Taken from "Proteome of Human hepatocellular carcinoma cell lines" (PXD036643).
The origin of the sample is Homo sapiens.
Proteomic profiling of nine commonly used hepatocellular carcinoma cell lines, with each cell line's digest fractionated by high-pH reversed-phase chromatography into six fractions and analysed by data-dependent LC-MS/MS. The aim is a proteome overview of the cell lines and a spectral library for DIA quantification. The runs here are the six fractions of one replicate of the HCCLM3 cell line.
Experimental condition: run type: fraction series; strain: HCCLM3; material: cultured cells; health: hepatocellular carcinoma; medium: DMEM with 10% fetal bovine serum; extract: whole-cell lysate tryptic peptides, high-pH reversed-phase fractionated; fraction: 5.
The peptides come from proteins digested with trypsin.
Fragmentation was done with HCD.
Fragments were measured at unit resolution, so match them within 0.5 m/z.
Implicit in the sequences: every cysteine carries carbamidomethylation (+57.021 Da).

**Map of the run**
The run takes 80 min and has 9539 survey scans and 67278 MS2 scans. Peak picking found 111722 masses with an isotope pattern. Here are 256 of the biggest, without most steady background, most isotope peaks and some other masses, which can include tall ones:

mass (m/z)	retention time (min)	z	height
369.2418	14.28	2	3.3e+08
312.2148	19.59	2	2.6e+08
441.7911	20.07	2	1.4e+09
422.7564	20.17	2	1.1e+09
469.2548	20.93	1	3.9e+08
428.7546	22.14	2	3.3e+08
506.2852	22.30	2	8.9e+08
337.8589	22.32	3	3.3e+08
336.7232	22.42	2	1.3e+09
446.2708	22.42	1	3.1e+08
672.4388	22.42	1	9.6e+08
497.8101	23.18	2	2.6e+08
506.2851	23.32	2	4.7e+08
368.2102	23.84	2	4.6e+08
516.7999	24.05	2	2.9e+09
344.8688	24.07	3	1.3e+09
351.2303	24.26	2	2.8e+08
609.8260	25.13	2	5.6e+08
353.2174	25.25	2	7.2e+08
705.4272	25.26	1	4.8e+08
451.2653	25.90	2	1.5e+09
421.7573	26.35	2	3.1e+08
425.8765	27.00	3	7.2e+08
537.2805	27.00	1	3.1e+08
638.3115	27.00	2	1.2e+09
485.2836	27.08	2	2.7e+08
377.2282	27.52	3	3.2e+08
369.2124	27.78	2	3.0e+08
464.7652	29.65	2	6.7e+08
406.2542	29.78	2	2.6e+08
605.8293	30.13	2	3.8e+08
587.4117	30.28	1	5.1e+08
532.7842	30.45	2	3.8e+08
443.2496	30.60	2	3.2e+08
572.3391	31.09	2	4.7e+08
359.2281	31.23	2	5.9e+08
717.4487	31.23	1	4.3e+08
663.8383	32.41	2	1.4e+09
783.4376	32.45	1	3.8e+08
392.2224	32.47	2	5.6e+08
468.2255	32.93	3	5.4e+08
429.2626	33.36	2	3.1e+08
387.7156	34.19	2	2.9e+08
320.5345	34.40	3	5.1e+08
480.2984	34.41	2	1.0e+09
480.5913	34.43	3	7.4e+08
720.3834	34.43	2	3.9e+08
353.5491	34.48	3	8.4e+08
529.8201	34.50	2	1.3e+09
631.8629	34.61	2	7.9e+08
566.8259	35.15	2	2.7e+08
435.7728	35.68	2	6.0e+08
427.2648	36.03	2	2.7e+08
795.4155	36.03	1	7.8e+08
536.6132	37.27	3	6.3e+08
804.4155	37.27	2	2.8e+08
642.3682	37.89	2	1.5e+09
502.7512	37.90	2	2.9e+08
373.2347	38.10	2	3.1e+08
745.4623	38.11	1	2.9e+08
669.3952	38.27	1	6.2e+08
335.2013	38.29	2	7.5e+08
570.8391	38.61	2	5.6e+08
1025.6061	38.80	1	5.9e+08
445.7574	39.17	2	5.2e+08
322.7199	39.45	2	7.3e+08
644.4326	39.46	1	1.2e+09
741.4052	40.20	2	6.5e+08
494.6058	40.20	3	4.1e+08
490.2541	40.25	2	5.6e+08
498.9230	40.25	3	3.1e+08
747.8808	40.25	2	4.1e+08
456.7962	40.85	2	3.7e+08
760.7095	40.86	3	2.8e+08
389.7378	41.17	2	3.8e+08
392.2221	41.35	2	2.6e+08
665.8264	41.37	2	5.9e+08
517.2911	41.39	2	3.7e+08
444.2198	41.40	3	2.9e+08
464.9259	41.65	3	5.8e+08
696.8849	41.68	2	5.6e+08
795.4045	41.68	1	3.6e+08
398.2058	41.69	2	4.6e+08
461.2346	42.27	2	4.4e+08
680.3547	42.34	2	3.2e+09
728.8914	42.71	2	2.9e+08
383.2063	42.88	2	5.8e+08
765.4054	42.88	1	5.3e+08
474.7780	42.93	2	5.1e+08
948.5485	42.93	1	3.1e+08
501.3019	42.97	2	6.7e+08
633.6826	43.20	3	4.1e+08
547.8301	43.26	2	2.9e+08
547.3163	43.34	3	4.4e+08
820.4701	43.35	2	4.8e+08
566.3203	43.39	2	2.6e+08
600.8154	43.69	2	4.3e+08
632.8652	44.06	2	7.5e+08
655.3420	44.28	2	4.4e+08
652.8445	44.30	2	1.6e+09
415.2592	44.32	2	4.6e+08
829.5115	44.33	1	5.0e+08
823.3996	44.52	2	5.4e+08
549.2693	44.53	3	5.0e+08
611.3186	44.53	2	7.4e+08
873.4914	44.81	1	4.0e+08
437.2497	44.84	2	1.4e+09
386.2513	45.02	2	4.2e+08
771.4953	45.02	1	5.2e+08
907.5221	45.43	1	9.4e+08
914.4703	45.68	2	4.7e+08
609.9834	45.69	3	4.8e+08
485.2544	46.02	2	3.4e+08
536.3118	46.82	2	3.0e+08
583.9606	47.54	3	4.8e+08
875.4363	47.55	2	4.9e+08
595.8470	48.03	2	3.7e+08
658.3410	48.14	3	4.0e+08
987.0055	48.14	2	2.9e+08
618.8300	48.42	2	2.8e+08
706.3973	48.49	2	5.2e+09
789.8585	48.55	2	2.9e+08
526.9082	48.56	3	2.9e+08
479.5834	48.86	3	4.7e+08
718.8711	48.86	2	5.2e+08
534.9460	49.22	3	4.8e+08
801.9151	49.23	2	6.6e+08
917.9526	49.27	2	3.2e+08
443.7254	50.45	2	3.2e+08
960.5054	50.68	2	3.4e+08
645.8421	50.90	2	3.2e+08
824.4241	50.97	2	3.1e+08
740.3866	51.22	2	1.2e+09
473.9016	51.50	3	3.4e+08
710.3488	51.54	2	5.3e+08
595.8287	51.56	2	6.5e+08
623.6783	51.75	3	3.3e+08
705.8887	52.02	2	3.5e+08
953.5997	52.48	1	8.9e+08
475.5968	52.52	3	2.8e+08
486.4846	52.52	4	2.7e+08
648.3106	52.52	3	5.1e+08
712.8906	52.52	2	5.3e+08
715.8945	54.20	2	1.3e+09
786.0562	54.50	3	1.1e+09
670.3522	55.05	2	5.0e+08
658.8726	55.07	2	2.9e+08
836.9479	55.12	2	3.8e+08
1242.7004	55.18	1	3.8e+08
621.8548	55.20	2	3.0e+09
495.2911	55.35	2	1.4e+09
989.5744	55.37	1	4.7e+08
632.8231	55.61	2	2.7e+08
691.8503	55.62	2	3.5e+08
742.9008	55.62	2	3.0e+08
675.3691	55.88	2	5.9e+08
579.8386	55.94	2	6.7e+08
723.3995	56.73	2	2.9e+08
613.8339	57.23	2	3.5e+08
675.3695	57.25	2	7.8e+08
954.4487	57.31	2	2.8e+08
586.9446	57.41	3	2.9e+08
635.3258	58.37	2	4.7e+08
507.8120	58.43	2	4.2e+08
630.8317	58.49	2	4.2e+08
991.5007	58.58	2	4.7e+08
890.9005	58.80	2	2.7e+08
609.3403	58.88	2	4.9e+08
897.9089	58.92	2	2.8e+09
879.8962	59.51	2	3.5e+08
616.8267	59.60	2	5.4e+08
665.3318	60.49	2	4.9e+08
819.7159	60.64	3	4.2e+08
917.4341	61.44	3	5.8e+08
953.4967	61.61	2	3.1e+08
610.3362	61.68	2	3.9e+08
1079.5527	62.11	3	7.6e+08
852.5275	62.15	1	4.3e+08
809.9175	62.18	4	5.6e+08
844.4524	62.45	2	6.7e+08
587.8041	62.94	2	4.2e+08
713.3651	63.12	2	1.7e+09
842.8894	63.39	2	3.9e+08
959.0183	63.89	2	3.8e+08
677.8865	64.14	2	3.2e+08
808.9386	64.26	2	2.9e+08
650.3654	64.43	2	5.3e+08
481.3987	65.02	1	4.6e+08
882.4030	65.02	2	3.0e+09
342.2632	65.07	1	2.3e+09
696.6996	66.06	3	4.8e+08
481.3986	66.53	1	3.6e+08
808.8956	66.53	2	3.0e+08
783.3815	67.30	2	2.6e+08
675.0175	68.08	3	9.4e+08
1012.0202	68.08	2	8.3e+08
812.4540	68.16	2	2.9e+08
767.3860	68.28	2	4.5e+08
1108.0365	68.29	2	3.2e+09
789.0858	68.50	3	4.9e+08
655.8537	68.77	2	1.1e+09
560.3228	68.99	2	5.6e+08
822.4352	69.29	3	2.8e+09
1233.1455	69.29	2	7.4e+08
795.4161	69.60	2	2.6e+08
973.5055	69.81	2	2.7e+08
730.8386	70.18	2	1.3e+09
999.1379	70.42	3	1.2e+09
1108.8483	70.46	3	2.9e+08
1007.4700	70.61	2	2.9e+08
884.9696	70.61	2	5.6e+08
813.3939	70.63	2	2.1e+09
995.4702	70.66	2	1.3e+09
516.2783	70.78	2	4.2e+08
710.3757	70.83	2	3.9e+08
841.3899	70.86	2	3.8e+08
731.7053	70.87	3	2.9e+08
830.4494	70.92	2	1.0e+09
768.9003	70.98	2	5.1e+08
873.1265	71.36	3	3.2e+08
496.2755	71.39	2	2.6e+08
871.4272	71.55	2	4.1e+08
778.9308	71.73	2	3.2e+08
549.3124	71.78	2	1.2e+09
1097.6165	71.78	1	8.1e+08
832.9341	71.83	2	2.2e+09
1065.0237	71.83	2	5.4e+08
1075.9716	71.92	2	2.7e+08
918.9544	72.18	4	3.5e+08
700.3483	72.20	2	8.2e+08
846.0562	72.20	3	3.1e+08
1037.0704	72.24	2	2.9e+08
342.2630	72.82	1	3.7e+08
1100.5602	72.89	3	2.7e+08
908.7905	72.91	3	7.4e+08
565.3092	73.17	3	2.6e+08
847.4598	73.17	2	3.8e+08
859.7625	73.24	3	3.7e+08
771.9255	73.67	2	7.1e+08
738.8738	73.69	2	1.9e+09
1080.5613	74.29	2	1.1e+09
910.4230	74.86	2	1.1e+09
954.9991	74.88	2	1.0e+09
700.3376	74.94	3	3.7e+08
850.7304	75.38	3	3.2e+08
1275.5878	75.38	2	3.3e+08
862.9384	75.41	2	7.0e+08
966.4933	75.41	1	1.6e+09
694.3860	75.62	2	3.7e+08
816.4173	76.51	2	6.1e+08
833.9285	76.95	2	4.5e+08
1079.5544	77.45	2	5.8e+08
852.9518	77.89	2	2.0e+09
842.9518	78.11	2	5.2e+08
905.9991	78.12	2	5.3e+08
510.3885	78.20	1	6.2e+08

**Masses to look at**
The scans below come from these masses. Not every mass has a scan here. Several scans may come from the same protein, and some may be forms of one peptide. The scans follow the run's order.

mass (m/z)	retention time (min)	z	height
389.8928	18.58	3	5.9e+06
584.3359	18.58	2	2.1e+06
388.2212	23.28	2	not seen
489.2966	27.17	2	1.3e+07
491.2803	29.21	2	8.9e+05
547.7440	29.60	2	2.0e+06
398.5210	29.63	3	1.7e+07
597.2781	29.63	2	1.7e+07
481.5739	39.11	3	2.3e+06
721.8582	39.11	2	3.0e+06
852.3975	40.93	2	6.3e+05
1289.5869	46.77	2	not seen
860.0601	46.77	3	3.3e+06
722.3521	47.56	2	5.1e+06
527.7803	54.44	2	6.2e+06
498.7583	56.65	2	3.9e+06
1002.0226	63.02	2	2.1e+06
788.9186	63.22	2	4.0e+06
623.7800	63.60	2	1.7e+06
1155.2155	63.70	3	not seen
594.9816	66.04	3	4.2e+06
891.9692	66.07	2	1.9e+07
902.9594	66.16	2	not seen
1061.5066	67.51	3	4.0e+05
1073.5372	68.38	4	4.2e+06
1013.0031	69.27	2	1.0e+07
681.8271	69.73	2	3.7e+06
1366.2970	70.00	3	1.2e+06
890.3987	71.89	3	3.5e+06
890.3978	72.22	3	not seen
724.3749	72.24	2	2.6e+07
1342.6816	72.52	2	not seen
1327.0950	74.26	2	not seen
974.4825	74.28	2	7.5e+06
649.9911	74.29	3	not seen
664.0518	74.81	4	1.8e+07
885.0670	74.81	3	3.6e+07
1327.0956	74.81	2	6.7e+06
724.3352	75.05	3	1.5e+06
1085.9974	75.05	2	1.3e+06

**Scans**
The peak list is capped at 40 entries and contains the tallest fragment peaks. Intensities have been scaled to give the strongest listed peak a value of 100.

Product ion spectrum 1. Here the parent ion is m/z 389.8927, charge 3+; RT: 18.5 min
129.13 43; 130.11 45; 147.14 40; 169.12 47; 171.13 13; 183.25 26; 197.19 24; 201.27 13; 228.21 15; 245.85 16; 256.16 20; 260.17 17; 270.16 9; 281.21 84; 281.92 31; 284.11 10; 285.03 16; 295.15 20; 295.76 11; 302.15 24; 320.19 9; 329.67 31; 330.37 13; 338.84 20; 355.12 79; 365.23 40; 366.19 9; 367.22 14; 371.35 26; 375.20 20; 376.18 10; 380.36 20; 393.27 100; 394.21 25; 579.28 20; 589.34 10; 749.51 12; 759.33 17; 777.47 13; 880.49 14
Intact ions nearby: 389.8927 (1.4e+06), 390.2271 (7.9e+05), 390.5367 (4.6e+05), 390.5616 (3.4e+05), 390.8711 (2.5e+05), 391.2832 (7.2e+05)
Identified fragments: [(147.14, "y1 +K"), (260.17, "y2 +I"), (579.28, "y5 +STM"), (256.16, "b2 +RV"), (393.27, "b3 +H"), (245.85, "b4 2+ +P"), (589.34, "b5 +V"), (295.15, "b5 2+"), (338.84, "b6 2+ +S"), (777.47, "b7 +T"), (130.11, "y1-NH3"), (375.20, "b3-H2O"), (329.67, "b6-H2O 2+"), (380.36, "b7-H2O 2+"), (228.21, "a2"), (365.23, "a3"), (129.13, "a1 or y1-H2O"), (197.19, "b3 2+ or b5 3+"), (394.21, "b3 isotope")]
Best candidate: RVHPVSTMIK, 99%

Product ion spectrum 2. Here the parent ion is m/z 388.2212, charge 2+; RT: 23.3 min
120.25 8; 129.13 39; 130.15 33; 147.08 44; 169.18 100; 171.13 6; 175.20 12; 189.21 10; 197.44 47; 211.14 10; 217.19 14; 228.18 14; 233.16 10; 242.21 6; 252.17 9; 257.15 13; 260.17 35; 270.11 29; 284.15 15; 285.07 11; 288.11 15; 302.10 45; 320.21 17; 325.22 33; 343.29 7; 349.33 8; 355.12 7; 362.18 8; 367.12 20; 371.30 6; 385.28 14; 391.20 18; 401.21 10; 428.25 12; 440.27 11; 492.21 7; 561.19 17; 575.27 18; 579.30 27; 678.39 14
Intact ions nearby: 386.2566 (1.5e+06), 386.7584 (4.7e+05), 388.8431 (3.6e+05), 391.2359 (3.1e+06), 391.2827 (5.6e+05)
Relative to scan 1, the neutral mass is about 392.23 Da lighter. The peaks in common include scan 1's y1, y2 and y5. Moved by the same mass: scan 1's b7 to 385.28 (b4 here).
Identified fragments: [(147.08, "y1 +K"), (260.17, "y2 +I"), (391.20, "y3 +M"), (492.21, "y4 +T"), (579.30, "y5 +S"), (678.39, "y6 +V"), (284.15, "b3 +PVS"), (385.28, "b4 +T"), (129.13, "y1-H2O"), (242.21, "y2-H2O"), (367.12, "b4-H2O"), (169.18, "a2")]
Best candidate: PVSTMIK, 99%

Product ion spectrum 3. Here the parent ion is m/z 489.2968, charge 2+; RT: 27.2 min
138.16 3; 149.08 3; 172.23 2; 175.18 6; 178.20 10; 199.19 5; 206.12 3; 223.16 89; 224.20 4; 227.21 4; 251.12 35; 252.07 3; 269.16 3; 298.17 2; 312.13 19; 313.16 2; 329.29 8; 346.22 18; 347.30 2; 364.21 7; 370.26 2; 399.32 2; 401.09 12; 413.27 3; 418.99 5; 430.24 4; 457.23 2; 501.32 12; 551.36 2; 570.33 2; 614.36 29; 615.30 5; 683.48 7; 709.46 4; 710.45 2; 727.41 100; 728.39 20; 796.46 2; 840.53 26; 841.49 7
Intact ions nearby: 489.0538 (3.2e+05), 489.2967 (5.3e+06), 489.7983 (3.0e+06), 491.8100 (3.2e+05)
Identified fragments: [(175.18, "y1 +R"), (329.29, "y3 +PG"), (430.24, "y4 +T"), (501.32, "y5 +A"), (614.36, "y6 +I"), (727.41, "y7 +I"), (840.53, "y8 +I"), (251.12, "b2 +HI"), (364.21, "b3 +I"), (312.13, "y3-NH3"), (413.27, "y4-NH3"), (709.46, "y7-H2O"), (346.22, "b3-H2O"), (223.16, "a2"), (615.30, "y6 isotope"), (728.39, "y7 isotope"), (841.49, "y8 isotope")]
Best candidate: HIIIATPGR, 99%

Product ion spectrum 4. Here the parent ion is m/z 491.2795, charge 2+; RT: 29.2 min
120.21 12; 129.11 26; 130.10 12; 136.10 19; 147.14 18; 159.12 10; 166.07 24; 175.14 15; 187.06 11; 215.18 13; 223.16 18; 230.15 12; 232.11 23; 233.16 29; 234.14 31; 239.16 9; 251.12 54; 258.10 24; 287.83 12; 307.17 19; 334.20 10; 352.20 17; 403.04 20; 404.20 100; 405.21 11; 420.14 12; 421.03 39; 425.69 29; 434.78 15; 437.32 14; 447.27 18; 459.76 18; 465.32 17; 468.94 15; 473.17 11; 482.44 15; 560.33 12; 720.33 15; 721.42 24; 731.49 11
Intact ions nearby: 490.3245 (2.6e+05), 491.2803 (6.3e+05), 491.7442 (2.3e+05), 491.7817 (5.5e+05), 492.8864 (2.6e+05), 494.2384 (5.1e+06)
Identified fragments: [(147.14, "y1 +K"), (307.17, "y2 +C"), (404.20, "y3 +P"), (731.49, "y6 +TLI"), (434.78, "y7 2+ +H"), (251.12, "b2 +LH"), (352.20, "b3 +T"), (465.32, "b4 +L"), (129.11, "y1-H2O"), (233.16, "b2-H2O"), (334.20, "b3-H2O"), (447.27, "b4-H2O"), (560.33, "b5-H2O"), (223.16, "a2"), (437.32, "a4"), (482.44, "parent-H2O 2+"), (405.21, "y3 isotope")]
Best candidate: LHTLIPCK, 99%

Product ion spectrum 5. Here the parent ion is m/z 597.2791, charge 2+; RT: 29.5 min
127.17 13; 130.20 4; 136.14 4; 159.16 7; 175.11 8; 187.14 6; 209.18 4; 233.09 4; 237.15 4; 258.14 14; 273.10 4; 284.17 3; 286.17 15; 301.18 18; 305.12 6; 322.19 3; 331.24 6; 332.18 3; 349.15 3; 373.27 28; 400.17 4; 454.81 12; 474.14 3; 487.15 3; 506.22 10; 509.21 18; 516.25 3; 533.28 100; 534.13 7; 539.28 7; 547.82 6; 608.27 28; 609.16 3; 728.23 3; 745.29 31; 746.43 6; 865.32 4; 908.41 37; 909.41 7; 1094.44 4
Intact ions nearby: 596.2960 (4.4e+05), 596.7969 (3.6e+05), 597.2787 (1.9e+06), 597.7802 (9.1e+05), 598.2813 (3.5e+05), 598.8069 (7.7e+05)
Identified fragments: [(175.11, "y1 +R"), (349.15, "y3 +SS"), (509.21, "y4 +C"), (608.27, "y5 +V"), (745.29, "y6 +H"), (373.27, "y6 2+"), (908.41, "y7 +Y"), (454.81, "y7 2+"), (1094.44, "y8 +W"), (547.82, "y8 2+"), (286.17, "b2 +VW"), (331.24, "y3-H2O"), (728.23, "y6-NH3"), (258.14, "a2"), (136.14, "imm. Y"), (159.16, "imm. W"), (609.16, "y5 isotope"), (746.43, "y6 isotope"), (909.41, "y7 isotope")]
Best candidate: VWYHVCSSR, 99%

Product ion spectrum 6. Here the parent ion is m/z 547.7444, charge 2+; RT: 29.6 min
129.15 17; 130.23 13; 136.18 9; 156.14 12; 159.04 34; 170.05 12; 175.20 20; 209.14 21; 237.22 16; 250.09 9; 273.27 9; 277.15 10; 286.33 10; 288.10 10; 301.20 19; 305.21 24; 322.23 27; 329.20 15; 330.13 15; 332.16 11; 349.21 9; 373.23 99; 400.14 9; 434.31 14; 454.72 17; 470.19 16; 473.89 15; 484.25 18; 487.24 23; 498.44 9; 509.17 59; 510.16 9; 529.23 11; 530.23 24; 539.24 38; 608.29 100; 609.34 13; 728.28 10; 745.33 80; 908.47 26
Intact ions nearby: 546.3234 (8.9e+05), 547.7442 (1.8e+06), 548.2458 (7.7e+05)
Compared with scan 5, this peptide measures about 99.07 Da lighter. The two peak together, so the shorter may have broken off the longer in the ion source. The peaks in common include scan 5's y1, y3, y4, y5, y6, y6 2+, y7 and y7 2+.
Identified fragments: [(175.20, "y1 +R"), (349.21, "y3 +SS"), (509.17, "y4 +C"), (608.29, "y5 +V"), (745.33, "y6 +H"), (373.23, "y6 2+"), (908.47, "y7 +Y"), (454.72, "y7 2+"), (487.24, "b3 +WYH"), (728.28, "b5-H2O"), (322.23, "a2"), (332.16, "b2-H2O or y3-NH3"), (539.24, "parent-H2O 2+"), (136.18, "imm. Y"), (510.16, "y4 isotope"), (609.34, "y5 isotope")]
Best candidate: WYHVCSSR, 99%

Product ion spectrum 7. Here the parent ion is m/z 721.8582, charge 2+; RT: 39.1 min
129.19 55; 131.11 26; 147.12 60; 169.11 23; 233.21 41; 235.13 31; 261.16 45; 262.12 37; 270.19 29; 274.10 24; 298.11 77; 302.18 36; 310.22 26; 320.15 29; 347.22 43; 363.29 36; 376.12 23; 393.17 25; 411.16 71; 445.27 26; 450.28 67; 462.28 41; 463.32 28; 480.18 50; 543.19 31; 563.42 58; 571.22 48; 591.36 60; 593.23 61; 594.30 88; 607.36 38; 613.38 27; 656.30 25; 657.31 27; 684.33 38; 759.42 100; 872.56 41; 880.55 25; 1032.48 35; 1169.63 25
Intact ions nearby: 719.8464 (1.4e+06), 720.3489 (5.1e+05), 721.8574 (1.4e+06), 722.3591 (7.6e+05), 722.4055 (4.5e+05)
Identified fragments: [(147.12, "y1 +K"), (363.29, "y3 +TD"), (450.28, "y4 +S"), (563.42, "y5 +L"), (759.42, "y7 +PV"), (872.56, "y8 +L"), (1032.48, "y9 +C"), (1169.63, "y10 +H"), (274.10, "b2 +LC"), (411.16, "b3 +H"), (571.22, "b4 +C"), (684.33, "b5 +L"), (880.55, "b7 +PV"), (591.36, "b10 2+ +LST"), (129.19, "y1-H2O"), (393.17, "b3-H2O"), (543.19, "a4"), (656.30, "a5")]
Best candidate: LCHCLPVLSTDK, 99%

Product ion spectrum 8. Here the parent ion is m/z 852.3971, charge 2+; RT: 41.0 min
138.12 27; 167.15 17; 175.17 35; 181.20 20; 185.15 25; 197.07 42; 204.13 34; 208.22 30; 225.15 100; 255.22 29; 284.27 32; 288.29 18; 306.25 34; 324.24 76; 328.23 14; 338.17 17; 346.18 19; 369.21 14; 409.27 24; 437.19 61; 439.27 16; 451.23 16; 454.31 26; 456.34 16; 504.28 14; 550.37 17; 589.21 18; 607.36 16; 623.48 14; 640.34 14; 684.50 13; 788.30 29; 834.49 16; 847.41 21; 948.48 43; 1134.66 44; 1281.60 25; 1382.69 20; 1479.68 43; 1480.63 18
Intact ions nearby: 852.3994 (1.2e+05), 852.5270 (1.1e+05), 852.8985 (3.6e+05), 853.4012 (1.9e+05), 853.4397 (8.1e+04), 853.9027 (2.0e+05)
Identified fragments: [(175.17, "y1 +R"), (454.31, "y4 +AAH"), (684.50, "y6 +TE"), (847.41, "y7 +Y"), (948.48, "y8 +T"), (1134.66, "y9 +W"), (1281.60, "y10 +F"), (1382.69, "y11 +T"), (1479.68, "y12 +P"), (225.15, "b2 +SH"), (197.07, "a2"), (1480.63, "y12 isotope")]
Best candidate: SHPTFWTYTEAAHR, 99%

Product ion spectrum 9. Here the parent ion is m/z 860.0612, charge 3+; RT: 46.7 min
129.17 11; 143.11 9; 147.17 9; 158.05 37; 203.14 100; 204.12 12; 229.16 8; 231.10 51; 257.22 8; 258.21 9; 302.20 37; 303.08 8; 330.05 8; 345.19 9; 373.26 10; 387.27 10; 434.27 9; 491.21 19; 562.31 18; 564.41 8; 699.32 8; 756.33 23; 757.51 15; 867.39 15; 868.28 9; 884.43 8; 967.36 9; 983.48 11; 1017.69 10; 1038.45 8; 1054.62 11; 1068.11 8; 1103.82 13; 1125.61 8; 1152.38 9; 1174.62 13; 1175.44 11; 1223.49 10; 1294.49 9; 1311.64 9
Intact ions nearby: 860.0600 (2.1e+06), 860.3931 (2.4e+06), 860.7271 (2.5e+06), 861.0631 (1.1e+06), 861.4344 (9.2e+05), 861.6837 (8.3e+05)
Identified fragments: [(147.17, "y1 +K"), (491.21, "y4 +SQE"), (562.31, "y5 +A"), (699.32, "y6 +H"), (756.33, "y7 +G"), (884.43, "y8 +Q"), (983.48, "y9 +V"), (1054.62, "y10 +A"), (1125.61, "y11 +A"), (1017.69, "y19 2+"), (1068.11, "y20 2+ +T"), (1103.82, "y21 2+ +A"), (1174.62, "y23 2+ +AA"), (231.10, "b2 +MV"), (302.20, "b3 +A"), (373.26, "b4 +A"), (330.05, "b7 2+ +ATN"), (1152.38, "b23 2+"), (129.17, "y1-H2O"), (258.21, "y2-H2O"), (867.39, "y8-NH3"), (203.14, "a2"), (345.19, "a4"), (387.27, "y3-NH3 or b8 2+"), (868.28, "y8-NH3 isotope")]
Best candidate: MVAAATNNLCEAANAAVQGHASQEK + a sodium ion in place of a proton (+21.982 Da) (site open), 90%

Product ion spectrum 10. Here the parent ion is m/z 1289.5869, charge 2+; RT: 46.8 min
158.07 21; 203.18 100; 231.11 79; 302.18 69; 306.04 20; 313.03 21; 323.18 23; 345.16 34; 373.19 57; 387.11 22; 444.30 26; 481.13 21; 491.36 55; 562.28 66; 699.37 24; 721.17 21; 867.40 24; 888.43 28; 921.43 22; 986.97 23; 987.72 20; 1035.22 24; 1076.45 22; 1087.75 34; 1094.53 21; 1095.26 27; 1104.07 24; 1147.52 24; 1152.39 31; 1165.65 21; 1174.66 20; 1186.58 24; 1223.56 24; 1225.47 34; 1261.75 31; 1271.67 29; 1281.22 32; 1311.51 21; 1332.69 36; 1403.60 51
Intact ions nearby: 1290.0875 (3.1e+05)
Identified fragments: no ion series assigned
Best candidate: no peptide assigned

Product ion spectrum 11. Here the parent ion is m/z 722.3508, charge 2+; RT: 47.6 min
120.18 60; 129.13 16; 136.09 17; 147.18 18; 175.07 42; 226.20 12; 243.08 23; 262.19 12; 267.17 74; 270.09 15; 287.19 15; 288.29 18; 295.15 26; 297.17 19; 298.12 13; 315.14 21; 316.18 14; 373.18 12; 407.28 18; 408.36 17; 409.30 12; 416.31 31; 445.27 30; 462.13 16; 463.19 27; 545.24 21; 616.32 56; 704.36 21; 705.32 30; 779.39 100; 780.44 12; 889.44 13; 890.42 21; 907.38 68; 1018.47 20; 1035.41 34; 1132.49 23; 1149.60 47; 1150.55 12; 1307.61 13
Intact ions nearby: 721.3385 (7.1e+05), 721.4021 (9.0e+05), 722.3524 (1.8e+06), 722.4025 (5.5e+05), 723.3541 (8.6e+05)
Identified fragments: [(175.07, "y1 +R"), (288.29, "y2 +L"), (416.31, "y3 +Q"), (545.24, "y4 +E"), (616.32, "y5 +A"), (779.39, "y6 +Y"), (907.38, "y7 +Q"), (1035.41, "y8 +Q"), (1149.60, "y9 +N"), (295.15, "b2 +FF"), (270.09, "y2-H2O"), (889.44, "y7-H2O"), (890.42, "y7-NH3"), (445.27, "y7-H2O 2+"), (1018.47, "y8-NH3"), (1132.49, "y9-NH3"), (267.17, "a2"), (136.09, "imm. Y"), (780.44, "y6 isotope"), (1150.55, "y9 isotope")]
Best candidate: FFNQQYAEQLR, 99%

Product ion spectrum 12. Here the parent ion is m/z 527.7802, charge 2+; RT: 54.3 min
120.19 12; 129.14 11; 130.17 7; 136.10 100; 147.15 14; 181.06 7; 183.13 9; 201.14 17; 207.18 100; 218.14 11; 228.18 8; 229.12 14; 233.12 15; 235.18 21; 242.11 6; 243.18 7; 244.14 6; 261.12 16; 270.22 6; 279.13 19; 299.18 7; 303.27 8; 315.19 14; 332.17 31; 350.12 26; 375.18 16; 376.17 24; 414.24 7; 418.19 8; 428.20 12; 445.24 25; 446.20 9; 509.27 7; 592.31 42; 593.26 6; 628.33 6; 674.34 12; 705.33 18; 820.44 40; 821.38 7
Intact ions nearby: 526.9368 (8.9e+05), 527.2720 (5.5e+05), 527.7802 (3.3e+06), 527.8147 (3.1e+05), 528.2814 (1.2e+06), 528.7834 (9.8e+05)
Identified fragments: [(147.15, "y1 +K"), (218.14, "y2 +A"), (332.17, "y3 +N"), (592.31, "y5 +FL"), (820.44, "y7 +DI"), (235.18, "b2 +AY"), (350.12, "b3 +D"), (129.14, "y1-H2O"), (201.14, "y2-NH3"), (315.19, "y3-NH3"), (428.20, "y4-NH3"), (207.18, "a2"), (445.24, "y4 or b4-H2O"), (705.33, "y6 or b6-H2O"), (120.19, "imm. F"), (136.10, "imm. Y"), (821.38, "y7 isotope")]
Best candidate: AYDIFLNAK, 99%

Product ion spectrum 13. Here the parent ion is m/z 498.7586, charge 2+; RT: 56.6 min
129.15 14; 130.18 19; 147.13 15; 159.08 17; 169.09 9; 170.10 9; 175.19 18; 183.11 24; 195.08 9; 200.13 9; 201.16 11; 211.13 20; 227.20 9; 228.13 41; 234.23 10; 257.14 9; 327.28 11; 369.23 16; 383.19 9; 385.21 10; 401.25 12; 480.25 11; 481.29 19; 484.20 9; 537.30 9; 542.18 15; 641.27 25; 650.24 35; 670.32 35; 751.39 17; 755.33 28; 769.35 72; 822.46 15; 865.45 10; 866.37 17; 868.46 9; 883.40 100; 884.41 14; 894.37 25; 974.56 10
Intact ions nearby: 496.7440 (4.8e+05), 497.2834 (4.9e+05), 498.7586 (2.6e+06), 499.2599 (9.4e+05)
Identified fragments: [(147.13, "y1 +K"), (234.23, "y2 +S"), (484.20, "y4 +D[+21.9819]L"), (670.32, "y5 +W"), (769.35, "y6 +V"), (385.21, "y6 2+"), (883.40, "y7 +N"), (228.13, "b2 +LN"), (327.28, "b3 +V"), (650.24, "b5 +WD[+21.9819]"), (129.15, "y1-H2O"), (751.39, "y6-H2O"), (866.37, "y7-NH3"), (211.13, "b2-NH3"), (200.13, "a2"), (159.08, "imm. W"), (884.41, "y7 isotope")]
Best candidate: LNVWDLSK plus a sodium ion in place of a proton (+21.982 Da), site not determined, 90%

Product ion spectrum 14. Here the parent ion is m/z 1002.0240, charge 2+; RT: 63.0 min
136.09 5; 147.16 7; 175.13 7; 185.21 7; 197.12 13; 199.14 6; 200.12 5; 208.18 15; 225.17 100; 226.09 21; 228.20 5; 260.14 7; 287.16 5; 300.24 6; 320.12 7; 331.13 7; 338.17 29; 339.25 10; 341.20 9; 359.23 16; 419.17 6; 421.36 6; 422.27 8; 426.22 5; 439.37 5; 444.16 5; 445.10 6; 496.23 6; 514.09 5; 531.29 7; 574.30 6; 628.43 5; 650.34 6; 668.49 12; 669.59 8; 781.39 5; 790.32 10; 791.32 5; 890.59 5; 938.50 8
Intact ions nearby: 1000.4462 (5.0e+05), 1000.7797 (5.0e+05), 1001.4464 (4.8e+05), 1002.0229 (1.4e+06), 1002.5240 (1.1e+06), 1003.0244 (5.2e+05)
Identified fragments: [(147.16, "y1 +K"), (260.14, "y2 +I"), (574.30, "y5 +NSL"), (790.32, "y7 +SE"), (225.17, "b2 +SH"), (338.17, "b3 +I"), (439.37, "b4 +T"), (496.23, "b5 +G"), (781.39, "b8 +GDI"), (320.12, "b3-H2O"), (421.36, "b4-H2O"), (422.27, "b4-NH3"), (650.34, "b7-H2O"), (197.12, "a2"), (668.49, "y12 2+ or b7"), (136.09, "imm. Y"), (791.32, "y7 isotope")]
Best candidate: SHITGGDIYGIVSENSLIK, 99%

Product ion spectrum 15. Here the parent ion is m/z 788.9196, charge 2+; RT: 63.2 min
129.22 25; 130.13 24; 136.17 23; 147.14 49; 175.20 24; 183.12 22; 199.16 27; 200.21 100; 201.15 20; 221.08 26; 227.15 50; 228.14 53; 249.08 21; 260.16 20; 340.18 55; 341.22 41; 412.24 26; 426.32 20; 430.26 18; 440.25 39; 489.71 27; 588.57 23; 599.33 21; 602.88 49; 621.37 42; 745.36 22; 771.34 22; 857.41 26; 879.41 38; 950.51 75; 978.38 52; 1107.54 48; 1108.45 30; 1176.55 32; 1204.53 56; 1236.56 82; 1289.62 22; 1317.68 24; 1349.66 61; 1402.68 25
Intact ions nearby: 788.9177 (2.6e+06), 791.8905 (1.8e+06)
Identified fragments: no ion series assigned
Best candidate: unknown

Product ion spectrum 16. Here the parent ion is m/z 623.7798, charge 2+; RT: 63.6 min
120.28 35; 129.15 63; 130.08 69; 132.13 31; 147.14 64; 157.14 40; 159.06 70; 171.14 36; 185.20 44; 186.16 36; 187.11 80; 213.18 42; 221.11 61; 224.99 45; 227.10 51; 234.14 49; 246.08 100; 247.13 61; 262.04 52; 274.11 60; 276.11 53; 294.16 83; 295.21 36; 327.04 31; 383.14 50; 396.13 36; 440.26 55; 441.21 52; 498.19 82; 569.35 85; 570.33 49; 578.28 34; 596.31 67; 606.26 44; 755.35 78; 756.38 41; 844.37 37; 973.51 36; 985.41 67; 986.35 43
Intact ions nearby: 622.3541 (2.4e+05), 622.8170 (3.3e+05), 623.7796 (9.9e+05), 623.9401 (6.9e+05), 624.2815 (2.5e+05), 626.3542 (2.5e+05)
Identified fragments: [(147.14, "y1 +K"), (294.16, "y2 +F"), (498.19, "y4 +GF"), (569.35, "y5 +A"), (755.35, "y6 +W"), (985.41, "y8 +TE"), (262.04, "b2 +TC"), (276.11, "y2-H2O"), (234.14, "a2"), (159.06, "imm. W"), (756.38, "y6 isotope"), (986.35, "y8 isotope")]
Best candidate: TCTEWAGFFK, 99%

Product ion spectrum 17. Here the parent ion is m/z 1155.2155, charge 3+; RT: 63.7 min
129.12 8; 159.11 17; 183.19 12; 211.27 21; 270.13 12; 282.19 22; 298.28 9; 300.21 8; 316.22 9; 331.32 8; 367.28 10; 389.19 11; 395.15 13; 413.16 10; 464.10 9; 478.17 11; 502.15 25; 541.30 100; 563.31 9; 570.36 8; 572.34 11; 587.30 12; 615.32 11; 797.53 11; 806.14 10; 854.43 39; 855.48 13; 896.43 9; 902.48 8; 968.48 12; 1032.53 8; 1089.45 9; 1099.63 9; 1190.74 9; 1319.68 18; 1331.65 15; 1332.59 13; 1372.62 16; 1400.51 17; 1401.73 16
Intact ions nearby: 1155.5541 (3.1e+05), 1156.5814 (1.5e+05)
Identified fragments: [(464.10, "y4"), (902.48, "y9"), (1032.53, "y19 2+"), (1400.51, "b13"), (806.14, "b15 2+ +PL"), (159.11, "a2"), (1372.62, "a13"), (389.19, "b4 or y3-H2O")]
Best candidate: DADSTEFRPNAPVPLVIDM[+15.9949]PEHNPGNLGGTMR, 55%

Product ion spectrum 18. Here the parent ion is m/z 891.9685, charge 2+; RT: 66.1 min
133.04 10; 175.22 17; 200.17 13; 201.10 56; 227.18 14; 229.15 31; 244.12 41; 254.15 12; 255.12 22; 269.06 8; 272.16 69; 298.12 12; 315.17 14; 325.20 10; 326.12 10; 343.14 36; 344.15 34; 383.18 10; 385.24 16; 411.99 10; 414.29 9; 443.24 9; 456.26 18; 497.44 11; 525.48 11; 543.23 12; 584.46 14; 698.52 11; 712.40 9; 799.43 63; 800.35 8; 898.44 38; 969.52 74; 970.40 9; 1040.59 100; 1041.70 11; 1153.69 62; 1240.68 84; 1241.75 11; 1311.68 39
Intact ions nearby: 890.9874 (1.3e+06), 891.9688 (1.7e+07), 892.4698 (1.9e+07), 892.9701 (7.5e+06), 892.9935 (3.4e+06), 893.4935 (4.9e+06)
Identified fragments: [(175.22, "y1 +R"), (272.16, "y2 +P"), (343.14, "y3 +A"), (456.26, "y4 +L"), (584.46, "y5 +Q"), (712.40, "y6 +Q"), (799.43, "y7 +S"), (898.44, "y8 +V"), (969.52, "y9 +A"), (1040.59, "y10 +A"), (1153.69, "y11 +L"), (1240.68, "y12 +S"), (1311.68, "y13 +A"), (229.15, "b2 +DL"), (543.23, "b5 +DQA"), (254.15, "y2-H2O"), (255.12, "y2-NH3"), (325.20, "y3-H2O"), (201.10, "a2"), (800.35, "y7 isotope"), (970.40, "y9 isotope"), (1041.70, "y10 isotope"), (1241.75, "y12 isotope")]
Best candidate: DLDQASLAAVSQQLAPR, 99%

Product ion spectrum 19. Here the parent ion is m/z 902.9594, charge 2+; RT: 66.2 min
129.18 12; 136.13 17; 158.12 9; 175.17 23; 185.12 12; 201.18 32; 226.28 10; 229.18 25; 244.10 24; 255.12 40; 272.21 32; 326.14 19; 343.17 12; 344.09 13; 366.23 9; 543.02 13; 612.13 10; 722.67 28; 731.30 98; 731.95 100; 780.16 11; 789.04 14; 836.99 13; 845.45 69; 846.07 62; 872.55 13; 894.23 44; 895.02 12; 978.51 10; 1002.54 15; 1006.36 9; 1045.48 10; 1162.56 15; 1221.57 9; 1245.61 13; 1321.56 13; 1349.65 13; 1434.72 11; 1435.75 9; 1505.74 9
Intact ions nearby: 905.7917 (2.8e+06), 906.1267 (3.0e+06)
Identified fragments: no ion series assigned
Best candidate: unknown

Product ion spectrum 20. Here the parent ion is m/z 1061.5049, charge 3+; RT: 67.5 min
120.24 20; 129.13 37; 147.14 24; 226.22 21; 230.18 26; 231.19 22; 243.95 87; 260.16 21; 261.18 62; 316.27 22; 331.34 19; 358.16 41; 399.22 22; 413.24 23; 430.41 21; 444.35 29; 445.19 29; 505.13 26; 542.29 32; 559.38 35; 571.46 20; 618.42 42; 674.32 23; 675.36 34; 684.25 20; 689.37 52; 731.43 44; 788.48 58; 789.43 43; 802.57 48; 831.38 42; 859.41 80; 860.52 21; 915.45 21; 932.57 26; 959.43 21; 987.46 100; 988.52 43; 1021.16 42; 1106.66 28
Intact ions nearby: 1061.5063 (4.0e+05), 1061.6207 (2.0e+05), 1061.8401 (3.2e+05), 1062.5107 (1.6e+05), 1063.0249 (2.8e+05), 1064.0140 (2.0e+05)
Identified fragments: [(147.14, "y1 +K"), (230.18, "y4 2+ +SQP"), (674.32, "y7 +ASG"), (789.43, "y8 +D"), (399.22, "b3 +RIE"), (675.36, "b5 +EF"), (788.48, "b6 +L"), (859.41, "b7 +A"), (430.41, "b7 2+"), (987.46, "b8 +Q"), (226.22, "y2-H2O"), (1106.66, "a9"), (129.13, "a1 or y1-H2O"), (120.24, "imm. F"), (860.52, "b7 isotope"), (988.52, "b8 isotope")]
Best candidate: RIEEFLAQFQSLDAETKEEEDASGSQPK, 90%

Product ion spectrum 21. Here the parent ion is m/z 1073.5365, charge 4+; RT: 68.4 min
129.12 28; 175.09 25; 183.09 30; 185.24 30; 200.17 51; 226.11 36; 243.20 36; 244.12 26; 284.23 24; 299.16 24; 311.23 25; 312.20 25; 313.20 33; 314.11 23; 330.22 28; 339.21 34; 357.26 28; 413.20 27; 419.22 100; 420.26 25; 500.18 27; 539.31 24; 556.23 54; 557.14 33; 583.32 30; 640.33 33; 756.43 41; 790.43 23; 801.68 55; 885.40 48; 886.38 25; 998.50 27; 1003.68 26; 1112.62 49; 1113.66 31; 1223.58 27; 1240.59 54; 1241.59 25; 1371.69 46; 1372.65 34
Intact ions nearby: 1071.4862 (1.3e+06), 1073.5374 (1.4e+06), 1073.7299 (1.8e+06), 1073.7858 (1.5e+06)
Identified fragments: [(175.09, "y1 +R"), (419.22, "y3 +PF"), (556.23, "y4 +H"), (756.43, "y6 +TV"), (885.40, "y7 +E"), (998.50, "y8 +I"), (1112.62, "y9 +N"), (1240.59, "y10 +Q"), (1371.69, "y11 +M"), (299.16, "b3 +VAQ"), (413.20, "b4 +N"), (500.18, "b5 +S"), (539.31, "y4-NH3"), (1223.58, "y10-NH3"), (420.26, "y3 isotope"), (886.38, "y7 isotope"), (1113.66, "y9 isotope"), (1241.59, "y10 isotope"), (1372.65, "y11 isotope")]
Best candidate: VAQNSPSVEN[+0.9840]IQTSQAEQAKPLQEDILMQNIETVHPFR, 25%; or VAQNSPSVENIQTSQAEQAKPLQEDILMQNIETVHPFR at M+1, 15%; or VAQNSPSVENIQTSQAEQAKPLQEDILMQN[+0.9840]IETVHPFR, 10%; or VAQNSPSVENIQTSQ[+0.9840]AEQAKPLQEDILMQNIETVHPFR, 5%

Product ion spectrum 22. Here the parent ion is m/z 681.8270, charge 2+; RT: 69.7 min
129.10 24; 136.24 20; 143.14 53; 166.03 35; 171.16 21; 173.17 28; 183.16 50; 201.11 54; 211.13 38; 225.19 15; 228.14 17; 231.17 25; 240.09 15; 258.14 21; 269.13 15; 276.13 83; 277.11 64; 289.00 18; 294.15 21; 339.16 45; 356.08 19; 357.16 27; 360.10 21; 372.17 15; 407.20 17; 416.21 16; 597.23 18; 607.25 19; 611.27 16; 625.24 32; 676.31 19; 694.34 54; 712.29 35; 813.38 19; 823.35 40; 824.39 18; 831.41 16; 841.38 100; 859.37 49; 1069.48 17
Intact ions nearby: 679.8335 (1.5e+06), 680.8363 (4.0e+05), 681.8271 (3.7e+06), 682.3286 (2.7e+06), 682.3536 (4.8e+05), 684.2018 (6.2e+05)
Identified fragments: [(166.03, "y1 +F"), (294.15, "y2 +Q"), (407.20, "y3 +L"), (357.16, "b3 +EVQ"), (625.24, "b5 +MH"), (712.29, "b6 +S"), (859.37, "b7 +F"), (1069.48, "b9 +PL"), (276.13, "y2-H2O"), (211.13, "b2-H2O"), (339.16, "b3-H2O"), (607.25, "b5-H2O"), (694.34, "b6-H2O"), (841.38, "b7-H2O"), (201.11, "a2"), (597.23, "a5"), (831.41, "a7")]
Best candidate: EVQMHSFPLQF, 99%

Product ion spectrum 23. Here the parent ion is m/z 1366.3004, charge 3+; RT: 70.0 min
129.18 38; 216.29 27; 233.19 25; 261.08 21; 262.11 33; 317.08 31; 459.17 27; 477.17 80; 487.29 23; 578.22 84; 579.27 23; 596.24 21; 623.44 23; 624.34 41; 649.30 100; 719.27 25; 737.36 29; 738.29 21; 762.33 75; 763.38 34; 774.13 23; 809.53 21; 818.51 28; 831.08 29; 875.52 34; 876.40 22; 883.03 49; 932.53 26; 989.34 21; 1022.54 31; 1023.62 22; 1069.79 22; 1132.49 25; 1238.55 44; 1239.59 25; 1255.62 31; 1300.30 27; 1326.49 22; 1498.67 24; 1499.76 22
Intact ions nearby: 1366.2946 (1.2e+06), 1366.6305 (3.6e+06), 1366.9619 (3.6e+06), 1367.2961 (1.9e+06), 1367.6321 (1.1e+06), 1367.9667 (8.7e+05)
Identified fragments: [(262.11, "y2 +DK"), (477.17, "y5 +GSA"), (578.22, "y6 +T"), (649.30, "y7 +A"), (762.33, "y8 +L"), (875.52, "y9 +I"), (1022.54, "y10 +F"), (1238.55, "y12 +SE"), (1498.67, "y14 +PY"), (317.08, "b3 +SN[+0.9840]N"), (1326.49, "b13"), (818.51, "b16 2+ +HTA"), (883.03, "b17 2+ +E"), (932.53, "b18 2+ +V"), (989.34, "b19 2+ +N"), (1069.79, "b20 2+ +C"), (1300.30, "b24 2+"), (459.17, "y5-H2O"), (809.53, "b16-H2O 2+"), (1255.62, "b12 or b35 3+"), (579.27, "y6 isotope"), (763.38, "y8 isotope"), (876.40, "y9 isotope"), (1023.62, "y10 isotope"), (1239.59, "y12 isotope"), (1499.76, "y14 isotope")]
Best candidate: SN[+0.9840]NTSKPSHSVDAHTAEVNCLSFNPYSEFILATGSADK, 50%; or SNN[+0.9840]TSKPSHSVDAHTAEVNCLSFNPYSEFILATGSADK, 35%

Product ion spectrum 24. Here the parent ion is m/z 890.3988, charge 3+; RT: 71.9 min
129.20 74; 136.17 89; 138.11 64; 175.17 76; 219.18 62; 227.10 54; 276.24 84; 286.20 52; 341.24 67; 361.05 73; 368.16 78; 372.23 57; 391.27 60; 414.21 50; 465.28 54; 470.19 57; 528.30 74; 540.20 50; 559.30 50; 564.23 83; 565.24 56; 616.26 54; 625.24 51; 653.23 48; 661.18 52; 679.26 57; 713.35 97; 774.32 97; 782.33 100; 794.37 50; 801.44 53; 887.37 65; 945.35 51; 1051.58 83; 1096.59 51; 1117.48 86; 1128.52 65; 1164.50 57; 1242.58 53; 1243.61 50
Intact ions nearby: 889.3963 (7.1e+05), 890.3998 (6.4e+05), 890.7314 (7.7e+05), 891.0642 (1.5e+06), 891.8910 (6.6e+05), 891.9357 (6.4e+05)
Identified fragments: [(391.27, "y3 +LMK"), (528.30, "y4 +H"), (1051.58, "y8"), (1164.50, "y9 +I"), (368.16, "b3 +MVH"), (540.20, "b5 +N[+0.9840]G"), (653.23, "b6 +I"), (782.33, "b7 +E"), (945.35, "b8 +Y"), (1117.48, "b10 +GD"), (559.30, "b10 2+"), (136.17, "imm. Y")]
Best candidate: MVHN[+0.9840]GIEYGDM[+15.9949]QLICEAYHLMK, 85%

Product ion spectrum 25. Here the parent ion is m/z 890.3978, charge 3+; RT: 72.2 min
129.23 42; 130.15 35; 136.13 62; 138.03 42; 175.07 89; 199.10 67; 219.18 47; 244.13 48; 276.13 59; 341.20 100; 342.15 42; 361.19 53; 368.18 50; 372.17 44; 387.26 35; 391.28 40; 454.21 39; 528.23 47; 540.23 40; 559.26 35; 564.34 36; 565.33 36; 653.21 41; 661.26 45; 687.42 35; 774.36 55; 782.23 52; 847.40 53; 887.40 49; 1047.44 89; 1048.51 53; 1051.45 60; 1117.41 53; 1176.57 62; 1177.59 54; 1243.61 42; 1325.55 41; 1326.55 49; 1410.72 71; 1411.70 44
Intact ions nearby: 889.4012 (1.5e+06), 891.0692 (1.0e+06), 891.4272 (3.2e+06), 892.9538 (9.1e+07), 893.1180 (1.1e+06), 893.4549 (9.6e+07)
The same precursor as scan 24 and at about the same time. The peaks in common include scan 24's b5, b6, b7, b10, b10 2+, y3, y4 and y8.
Identified fragments: [(391.28, "y3 +LMK"), (528.23, "y4 +H"), (1051.45, "y8"), (368.18, "b3 +MVH"), (540.23, "b5 +N[+0.9840]G"), (653.21, "b6 +I"), (782.23, "b7 +E"), (1117.41, "b10 +YGD"), (559.26, "b10 2+"), (136.13, "imm. Y")]
Best candidate: MVHN[+0.9840]GIEYGDM[+15.9949]QLICEAYHLMK, 85%

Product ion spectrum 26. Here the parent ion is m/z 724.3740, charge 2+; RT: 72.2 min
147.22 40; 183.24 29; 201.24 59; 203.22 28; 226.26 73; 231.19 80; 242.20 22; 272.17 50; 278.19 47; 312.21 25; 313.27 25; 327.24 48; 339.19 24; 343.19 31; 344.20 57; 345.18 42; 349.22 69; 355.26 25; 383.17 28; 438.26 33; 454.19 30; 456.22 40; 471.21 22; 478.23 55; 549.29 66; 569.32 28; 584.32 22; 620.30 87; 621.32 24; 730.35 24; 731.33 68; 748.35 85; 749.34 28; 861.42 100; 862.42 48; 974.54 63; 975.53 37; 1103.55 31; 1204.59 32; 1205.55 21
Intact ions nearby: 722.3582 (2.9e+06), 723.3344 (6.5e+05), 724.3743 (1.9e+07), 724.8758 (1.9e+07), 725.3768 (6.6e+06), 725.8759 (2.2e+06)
Identified fragments: [(147.22, "y1 +K"), (278.19, "y2 +M"), (349.22, "y3 +A"), (478.23, "y4 +E"), (549.29, "y5 +A"), (620.30, "y6 +A"), (748.35, "y7 +Q"), (861.42, "y8 +I"), (974.54, "y9 +L"), (1103.55, "y10 +E"), (1204.59, "y11 +T"), (730.35, "y7-H2O"), (327.24, "b4-H2O"), (456.22, "b5-H2O"), (569.32, "b6-H2O"), (621.32, "y6 isotope"), (749.34, "y7 isotope"), (862.42, "y8 isotope"), (975.53, "y9 isotope"), (1205.55, "y11 isotope")]
Best candidate: GSVTELIQAAEAMK, 99%

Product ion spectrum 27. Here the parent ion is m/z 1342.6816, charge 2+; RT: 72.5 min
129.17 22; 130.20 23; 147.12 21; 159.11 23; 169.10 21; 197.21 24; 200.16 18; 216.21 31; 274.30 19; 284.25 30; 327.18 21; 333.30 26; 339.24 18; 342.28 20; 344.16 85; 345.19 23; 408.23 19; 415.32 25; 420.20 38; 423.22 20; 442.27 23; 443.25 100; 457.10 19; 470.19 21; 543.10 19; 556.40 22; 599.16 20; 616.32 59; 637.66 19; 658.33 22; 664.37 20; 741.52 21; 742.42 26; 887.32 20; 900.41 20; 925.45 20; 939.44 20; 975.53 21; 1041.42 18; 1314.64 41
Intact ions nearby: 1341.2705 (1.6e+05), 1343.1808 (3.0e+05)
Identified fragments: [(147.12, "y1 +K"), (333.30, "y2 +W"), (420.20, "y3 +S"), (616.32, "y5 +PV"), (975.53, "y8 +EET"), (216.21, "b2 +SQ"), (344.16, "b3 +Q"), (443.25, "b4 +V"), (556.40, "b5 +I"), (939.44, "b9"), (741.52, "b13 2+"), (129.17, "y1-H2O"), (130.20, "y1-NH3"), (327.18, "b3-NH3"), (415.32, "a4"), (159.11, "imm. W")]
Best candidate: SQQVIVQGVHELYDLEETPVSWK, 99%

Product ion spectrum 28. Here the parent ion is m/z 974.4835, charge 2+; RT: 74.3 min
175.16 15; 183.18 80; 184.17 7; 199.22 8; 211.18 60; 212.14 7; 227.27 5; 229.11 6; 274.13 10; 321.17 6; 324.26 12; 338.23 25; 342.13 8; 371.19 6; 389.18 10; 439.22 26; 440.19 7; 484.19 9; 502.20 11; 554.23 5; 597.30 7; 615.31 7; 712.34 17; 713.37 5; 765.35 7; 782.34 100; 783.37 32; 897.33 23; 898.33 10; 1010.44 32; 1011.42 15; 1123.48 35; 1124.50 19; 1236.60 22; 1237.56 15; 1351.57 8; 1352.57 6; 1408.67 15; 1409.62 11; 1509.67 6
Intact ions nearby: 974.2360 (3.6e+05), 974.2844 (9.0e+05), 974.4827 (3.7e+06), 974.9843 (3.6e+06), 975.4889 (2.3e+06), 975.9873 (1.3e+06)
Identified fragments: [(175.16, "y1 +R"), (338.23, "y2 +Y"), (554.23, "y4 +SE"), (782.34, "y7 +GGN"), (897.33, "y8 +D"), (1010.44, "y9 +I"), (1123.48, "y10 +I"), (1236.60, "y11 +I"), (1351.57, "y12 +D"), (1408.67, "y13 +G"), (1509.67, "y14 +T"), (211.18, "b2 +PL"), (324.26, "b3 +L"), (439.22, "b4 +D"), (597.30, "b6 +TG"), (712.34, "b7 +D"), (321.17, "y2-NH3"), (765.35, "y7-NH3"), (183.18, "a2"), (440.19, "b4 isotope"), (713.37, "b7 isotope"), (783.37, "y7 isotope"), (898.33, "y8 isotope"), (1011.42, "y9 isotope"), (1124.50, "y10 isotope"), (1237.56, "y11 isotope"), (1352.57, "y12 isotope"), (1409.62, "y13 isotope")]
Best candidate: PLLDTGDIIIDGGNSEYR, 99%

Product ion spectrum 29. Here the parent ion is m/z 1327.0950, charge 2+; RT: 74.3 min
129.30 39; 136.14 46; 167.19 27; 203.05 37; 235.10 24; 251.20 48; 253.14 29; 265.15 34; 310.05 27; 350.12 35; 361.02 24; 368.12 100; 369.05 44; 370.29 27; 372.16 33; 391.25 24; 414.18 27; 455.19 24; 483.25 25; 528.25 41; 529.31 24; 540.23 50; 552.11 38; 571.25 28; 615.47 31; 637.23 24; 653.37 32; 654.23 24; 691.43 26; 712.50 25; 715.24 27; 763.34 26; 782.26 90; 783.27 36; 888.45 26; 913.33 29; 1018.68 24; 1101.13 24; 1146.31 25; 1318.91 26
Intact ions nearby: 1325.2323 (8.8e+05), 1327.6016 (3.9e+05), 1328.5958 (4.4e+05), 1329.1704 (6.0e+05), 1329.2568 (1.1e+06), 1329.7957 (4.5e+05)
Relative to scan 25, this peptide measures about 16.00 Da lighter. Recurring here: that scan's b3, b5, b6, b7, y3 and y4.
Identified fragments: [(391.25, "y3 +LMK"), (528.25, "y4 +H"), (691.43, "y5 +Y"), (368.12, "b3 +MVH"), (483.25, "b4 +N[+0.9840]"), (540.23, "b5 +G"), (653.37, "b6 +I"), (782.26, "b7 +E"), (350.12, "b3-H2O"), (203.05, "a2"), (455.19, "a4"), (1318.91, "parent-NH3 2+"), (136.14, "imm. Y"), (783.27, "b7 isotope")]
Best candidate: MVHN[+0.9840]GIEYGDMQLICEAYHLMK, 85%

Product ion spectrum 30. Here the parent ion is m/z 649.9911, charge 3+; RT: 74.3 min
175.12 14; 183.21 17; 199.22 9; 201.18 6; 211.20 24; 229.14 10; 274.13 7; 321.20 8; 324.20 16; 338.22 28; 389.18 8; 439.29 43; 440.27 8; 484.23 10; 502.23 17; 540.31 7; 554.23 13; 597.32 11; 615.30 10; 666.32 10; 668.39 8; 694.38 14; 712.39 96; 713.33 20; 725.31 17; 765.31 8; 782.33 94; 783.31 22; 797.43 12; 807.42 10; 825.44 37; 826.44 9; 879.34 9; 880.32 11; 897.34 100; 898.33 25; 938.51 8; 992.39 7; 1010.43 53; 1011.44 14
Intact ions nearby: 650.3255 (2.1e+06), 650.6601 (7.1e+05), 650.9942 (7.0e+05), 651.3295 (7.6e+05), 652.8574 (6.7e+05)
Same neutral mass as scan 28, at another charge and at about the same time. Recurring here: scan 28's b6, b7, y1, y2, y4, y7, y8 and y9.
Identified fragments: [(175.12, "y1 +R"), (338.22, "y2 +Y"), (554.23, "y4 +SE"), (668.39, "y5 +N"), (725.31, "y6 +G"), (782.33, "y7 +G"), (897.34, "y8 +D"), (1010.43, "y9 +I"), (211.20, "b2 +PL"), (324.20, "b3 +L"), (439.29, "b4 +D"), (540.31, "b5 +T"), (597.32, "b6 +G"), (712.39, "b7 +D"), (825.44, "b8 +I"), (938.51, "b9 +I"), (321.20, "y2-NH3"), (765.31, "y7-NH3"), (879.34, "y8-H2O"), (880.32, "y8-NH3"), (992.39, "y9-H2O"), (694.38, "b7-H2O"), (807.42, "b8-H2O"), (183.21, "a2"), (440.27, "b4 isotope"), (713.33, "b7 isotope"), (783.31, "y7 isotope"), (826.44, "b8 isotope"), (898.33, "y8 isotope"), (1011.44, "y9 isotope")]
Best candidate: PLLDTGDIIIDGGNSEYR, 99%

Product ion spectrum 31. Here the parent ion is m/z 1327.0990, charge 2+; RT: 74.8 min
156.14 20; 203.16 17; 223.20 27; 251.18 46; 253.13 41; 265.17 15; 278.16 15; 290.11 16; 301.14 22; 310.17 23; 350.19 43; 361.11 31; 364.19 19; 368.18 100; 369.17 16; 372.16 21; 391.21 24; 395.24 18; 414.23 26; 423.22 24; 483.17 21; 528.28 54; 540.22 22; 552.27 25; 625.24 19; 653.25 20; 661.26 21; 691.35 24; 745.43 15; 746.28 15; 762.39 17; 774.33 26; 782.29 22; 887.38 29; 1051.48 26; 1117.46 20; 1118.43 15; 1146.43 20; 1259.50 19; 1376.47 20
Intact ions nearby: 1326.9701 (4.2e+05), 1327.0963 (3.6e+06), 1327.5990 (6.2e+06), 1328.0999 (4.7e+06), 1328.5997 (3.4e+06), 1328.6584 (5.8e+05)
The same precursor as scan 29. Recurring here: scan 29's b3, b4, b5, b6, b7, y3, y4 and y5.
Identified fragments: [(278.16, "y2 +MK"), (391.21, "y3 +L"), (528.28, "y4 +H"), (691.35, "y5 +Y"), (762.39, "y6 +A"), (1051.48, "y8 +CE"), (368.18, "b3 +MVH"), (483.17, "b4 +N[+0.9840]"), (540.22, "b5 +G"), (653.25, "b6 +I"), (782.29, "b7 +E"), (1117.46, "b10 +YGD"), (1376.47, "b12 +MQ"), (1146.43, "y9-H2O"), (350.19, "b3-H2O"), (203.16, "a2"), (625.24, "a6 or b11 2+"), (745.43, "b13 2+ or y6-NH3"), (369.17, "b3 isotope"), (1118.43, "b10 isotope")]
Best candidate: MVHN[+0.9840]GIEYGDMQLICEAYHLMK, 98%

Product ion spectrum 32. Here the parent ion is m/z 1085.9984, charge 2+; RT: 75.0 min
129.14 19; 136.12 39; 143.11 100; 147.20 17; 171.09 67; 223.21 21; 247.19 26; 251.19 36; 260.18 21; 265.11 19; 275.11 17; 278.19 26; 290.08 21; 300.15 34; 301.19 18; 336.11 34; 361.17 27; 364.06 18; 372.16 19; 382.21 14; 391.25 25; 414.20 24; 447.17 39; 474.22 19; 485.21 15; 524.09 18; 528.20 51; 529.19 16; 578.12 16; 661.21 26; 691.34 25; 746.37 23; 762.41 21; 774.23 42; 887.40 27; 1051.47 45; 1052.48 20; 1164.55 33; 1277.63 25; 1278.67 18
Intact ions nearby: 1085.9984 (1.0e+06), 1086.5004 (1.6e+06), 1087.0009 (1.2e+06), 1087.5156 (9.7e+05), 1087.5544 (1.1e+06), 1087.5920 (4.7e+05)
Against scan 29, this peptide measures about 482.19 Da lighter. The peaks in common include scan 29's y3, y4 and y5. Shifted by that mass: that scan's b6 to 171.09 (b2 here), b7 to 300.15 (b3 here).
Identified fragments: [(147.20, "y1 +K"), (278.19, "y2 +M"), (391.25, "y3 +L"), (528.20, "y4 +H"), (691.34, "y5 +Y"), (762.41, "y6 +A"), (1051.47, "y8 +CE"), (1164.55, "y9 +I"), (1277.63, "y10 +L"), (171.09, "b2 +GI"), (300.15, "b3 +E"), (129.14, "y1-H2O"), (260.18, "y2-H2O"), (143.11, "a2"), (136.12, "imm. Y"), (529.19, "y4 isotope"), (1052.48, "y8 isotope"), (1278.67, "y10 isotope")]
Best candidate: GIEYGDMQLICEAYHLMK, 98%

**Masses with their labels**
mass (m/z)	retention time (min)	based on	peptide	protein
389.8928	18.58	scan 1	RVHPVSTMIK	LDHA
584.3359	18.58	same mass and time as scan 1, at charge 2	RVHPVSTMIK	LDHA
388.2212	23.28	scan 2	PVSTMIK	LDHA
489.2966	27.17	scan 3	HIIIATPGR	DDX47
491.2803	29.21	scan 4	LHTLIPCK	MFN1
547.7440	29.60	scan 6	WYHVCSSR	DDX1
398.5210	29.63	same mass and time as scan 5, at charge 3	VWYHVCSSR	DDX1
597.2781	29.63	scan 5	VWYHVCSSR	DDX1
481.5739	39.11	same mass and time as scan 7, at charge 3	LCHCLPVLSTDK	COPS6
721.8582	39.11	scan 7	LCHCLPVLSTDK	COPS6
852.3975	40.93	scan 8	SHPTFWTYTEAAHR	SRCAP
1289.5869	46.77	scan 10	no label	-
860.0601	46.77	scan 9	MVAAATNNLCEAANAAVQGHASQEK with a sodium ion in place of a proton (+21.982 Da) (unlocalised)	TLN1
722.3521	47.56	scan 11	FFNQQYAEQLR	ABCF1
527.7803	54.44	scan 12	AYDIFLNAK	LRPPRC
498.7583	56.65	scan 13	LNVWDLSK plus a sodium ion in place of a proton (+21.982 Da), site not determined	RBBP4 (or a close relative)
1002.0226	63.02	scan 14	SHITGGDIYGIVSENSLIK	ATP6V1A
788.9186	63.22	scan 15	no label	-
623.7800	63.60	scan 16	TCTEWAGFFK	FZD6
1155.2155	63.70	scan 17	DADSTEFRPNAPVPLVIDM[+15.9949]PEHNPGNLGGTMR (uncertain)	CTPS2, if the peptide is right
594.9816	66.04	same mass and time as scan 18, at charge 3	DLDQASLAAVSQQLAPR	TLN1
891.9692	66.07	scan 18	DLDQASLAAVSQQLAPR	TLN1
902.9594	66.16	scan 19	no label	-
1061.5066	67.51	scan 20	RIEEFLAQFQSLDAETKEEEDASGSQPK	ORC3
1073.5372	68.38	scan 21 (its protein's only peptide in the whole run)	VAQNSPSVEN[+0.9840]IQTSQAEQAKPLQEDILMQNIETVHPFR (only a guess)	PHF3, if the peptide is right (rests on one peptide)
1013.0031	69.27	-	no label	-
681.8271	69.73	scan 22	EVQMHSFPLQF	LRPPRC
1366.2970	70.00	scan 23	SN[+0.9840]NTSKPSHSVDAHTAEVNCLSFNPYSEFILATGSADK (site uncertain)	RBBP4
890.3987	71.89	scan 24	MVHN[+0.9840]GIEYGDM[+15.9949]QLICEAYHLMK	PGD
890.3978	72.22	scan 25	MVHN[+0.9840]GIEYGDM[+15.9949]QLICEAYHLMK	PGD
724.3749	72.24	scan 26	GSVTELIQAAEAMK	TLN1
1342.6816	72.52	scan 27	SQQVIVQGVHELYDLEETPVSWK	ZNG1A (or a close relative)
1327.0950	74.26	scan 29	MVHN[+0.9840]GIEYGDMQLICEAYHLMK	PGD
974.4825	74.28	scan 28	PLLDTGDIIIDGGNSEYR	PGD
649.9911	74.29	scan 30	PLLDTGDIIIDGGNSEYR	PGD
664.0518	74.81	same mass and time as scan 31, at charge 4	MVHN[+0.9840]GIEYGDMQLICEAYHLMK	PGD
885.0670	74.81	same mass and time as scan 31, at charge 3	MVHN[+0.9840]GIEYGDMQLICEAYHLMK	PGD
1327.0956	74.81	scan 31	MVHN[+0.9840]GIEYGDMQLICEAYHLMK	PGD
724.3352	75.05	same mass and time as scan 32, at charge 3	GIEYGDMQLICEAYHLMK	PGD
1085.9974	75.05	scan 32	GIEYGDMQLICEAYHLMK	PGD

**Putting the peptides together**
- Scans 1 and 2: 2 peptides of L-lactate dehydrogenase A chain (LDHA, P00338). These scans cover residues 269-278 of its 332 residues.
- Scans 5 and 6: 2 peptides of ATP-dependent RNA helicase DDX1 (DDX1, Q92499). These scans cover residues 626-634 of its 740 residues.
- Scans 9, 18 and 26: 3 peptides of Talin-1 (TLN1, Q9Y490). These scans cover residues 1674-1690, 2278-2291 and 2399-2423 of its 2541 residues.
- Scans 12 and 22: 2 peptides of Leucine-rich PPR motif-containing protein, mitochondrial (LRPPRC, P42704). These scans cover residues 399-409 and 1051-1059 of its 1394 residues.
- Scans 13 and 23: 2 peptides of Histone-binding protein RBBP4 (RBBP4, Q09028). These scans cover residues 259-296 and 342-349 of its 425 residues. 1 of the peptides could also come from a close relative.
- Scans 24, 25, 28, 29, 30, 31 and 32: 3 peptides of 6-phosphogluconate dehydrogenase, decarboxylating (PGD, P52209). These scans cover residues 90-107 and 185-206 of its 483 residues.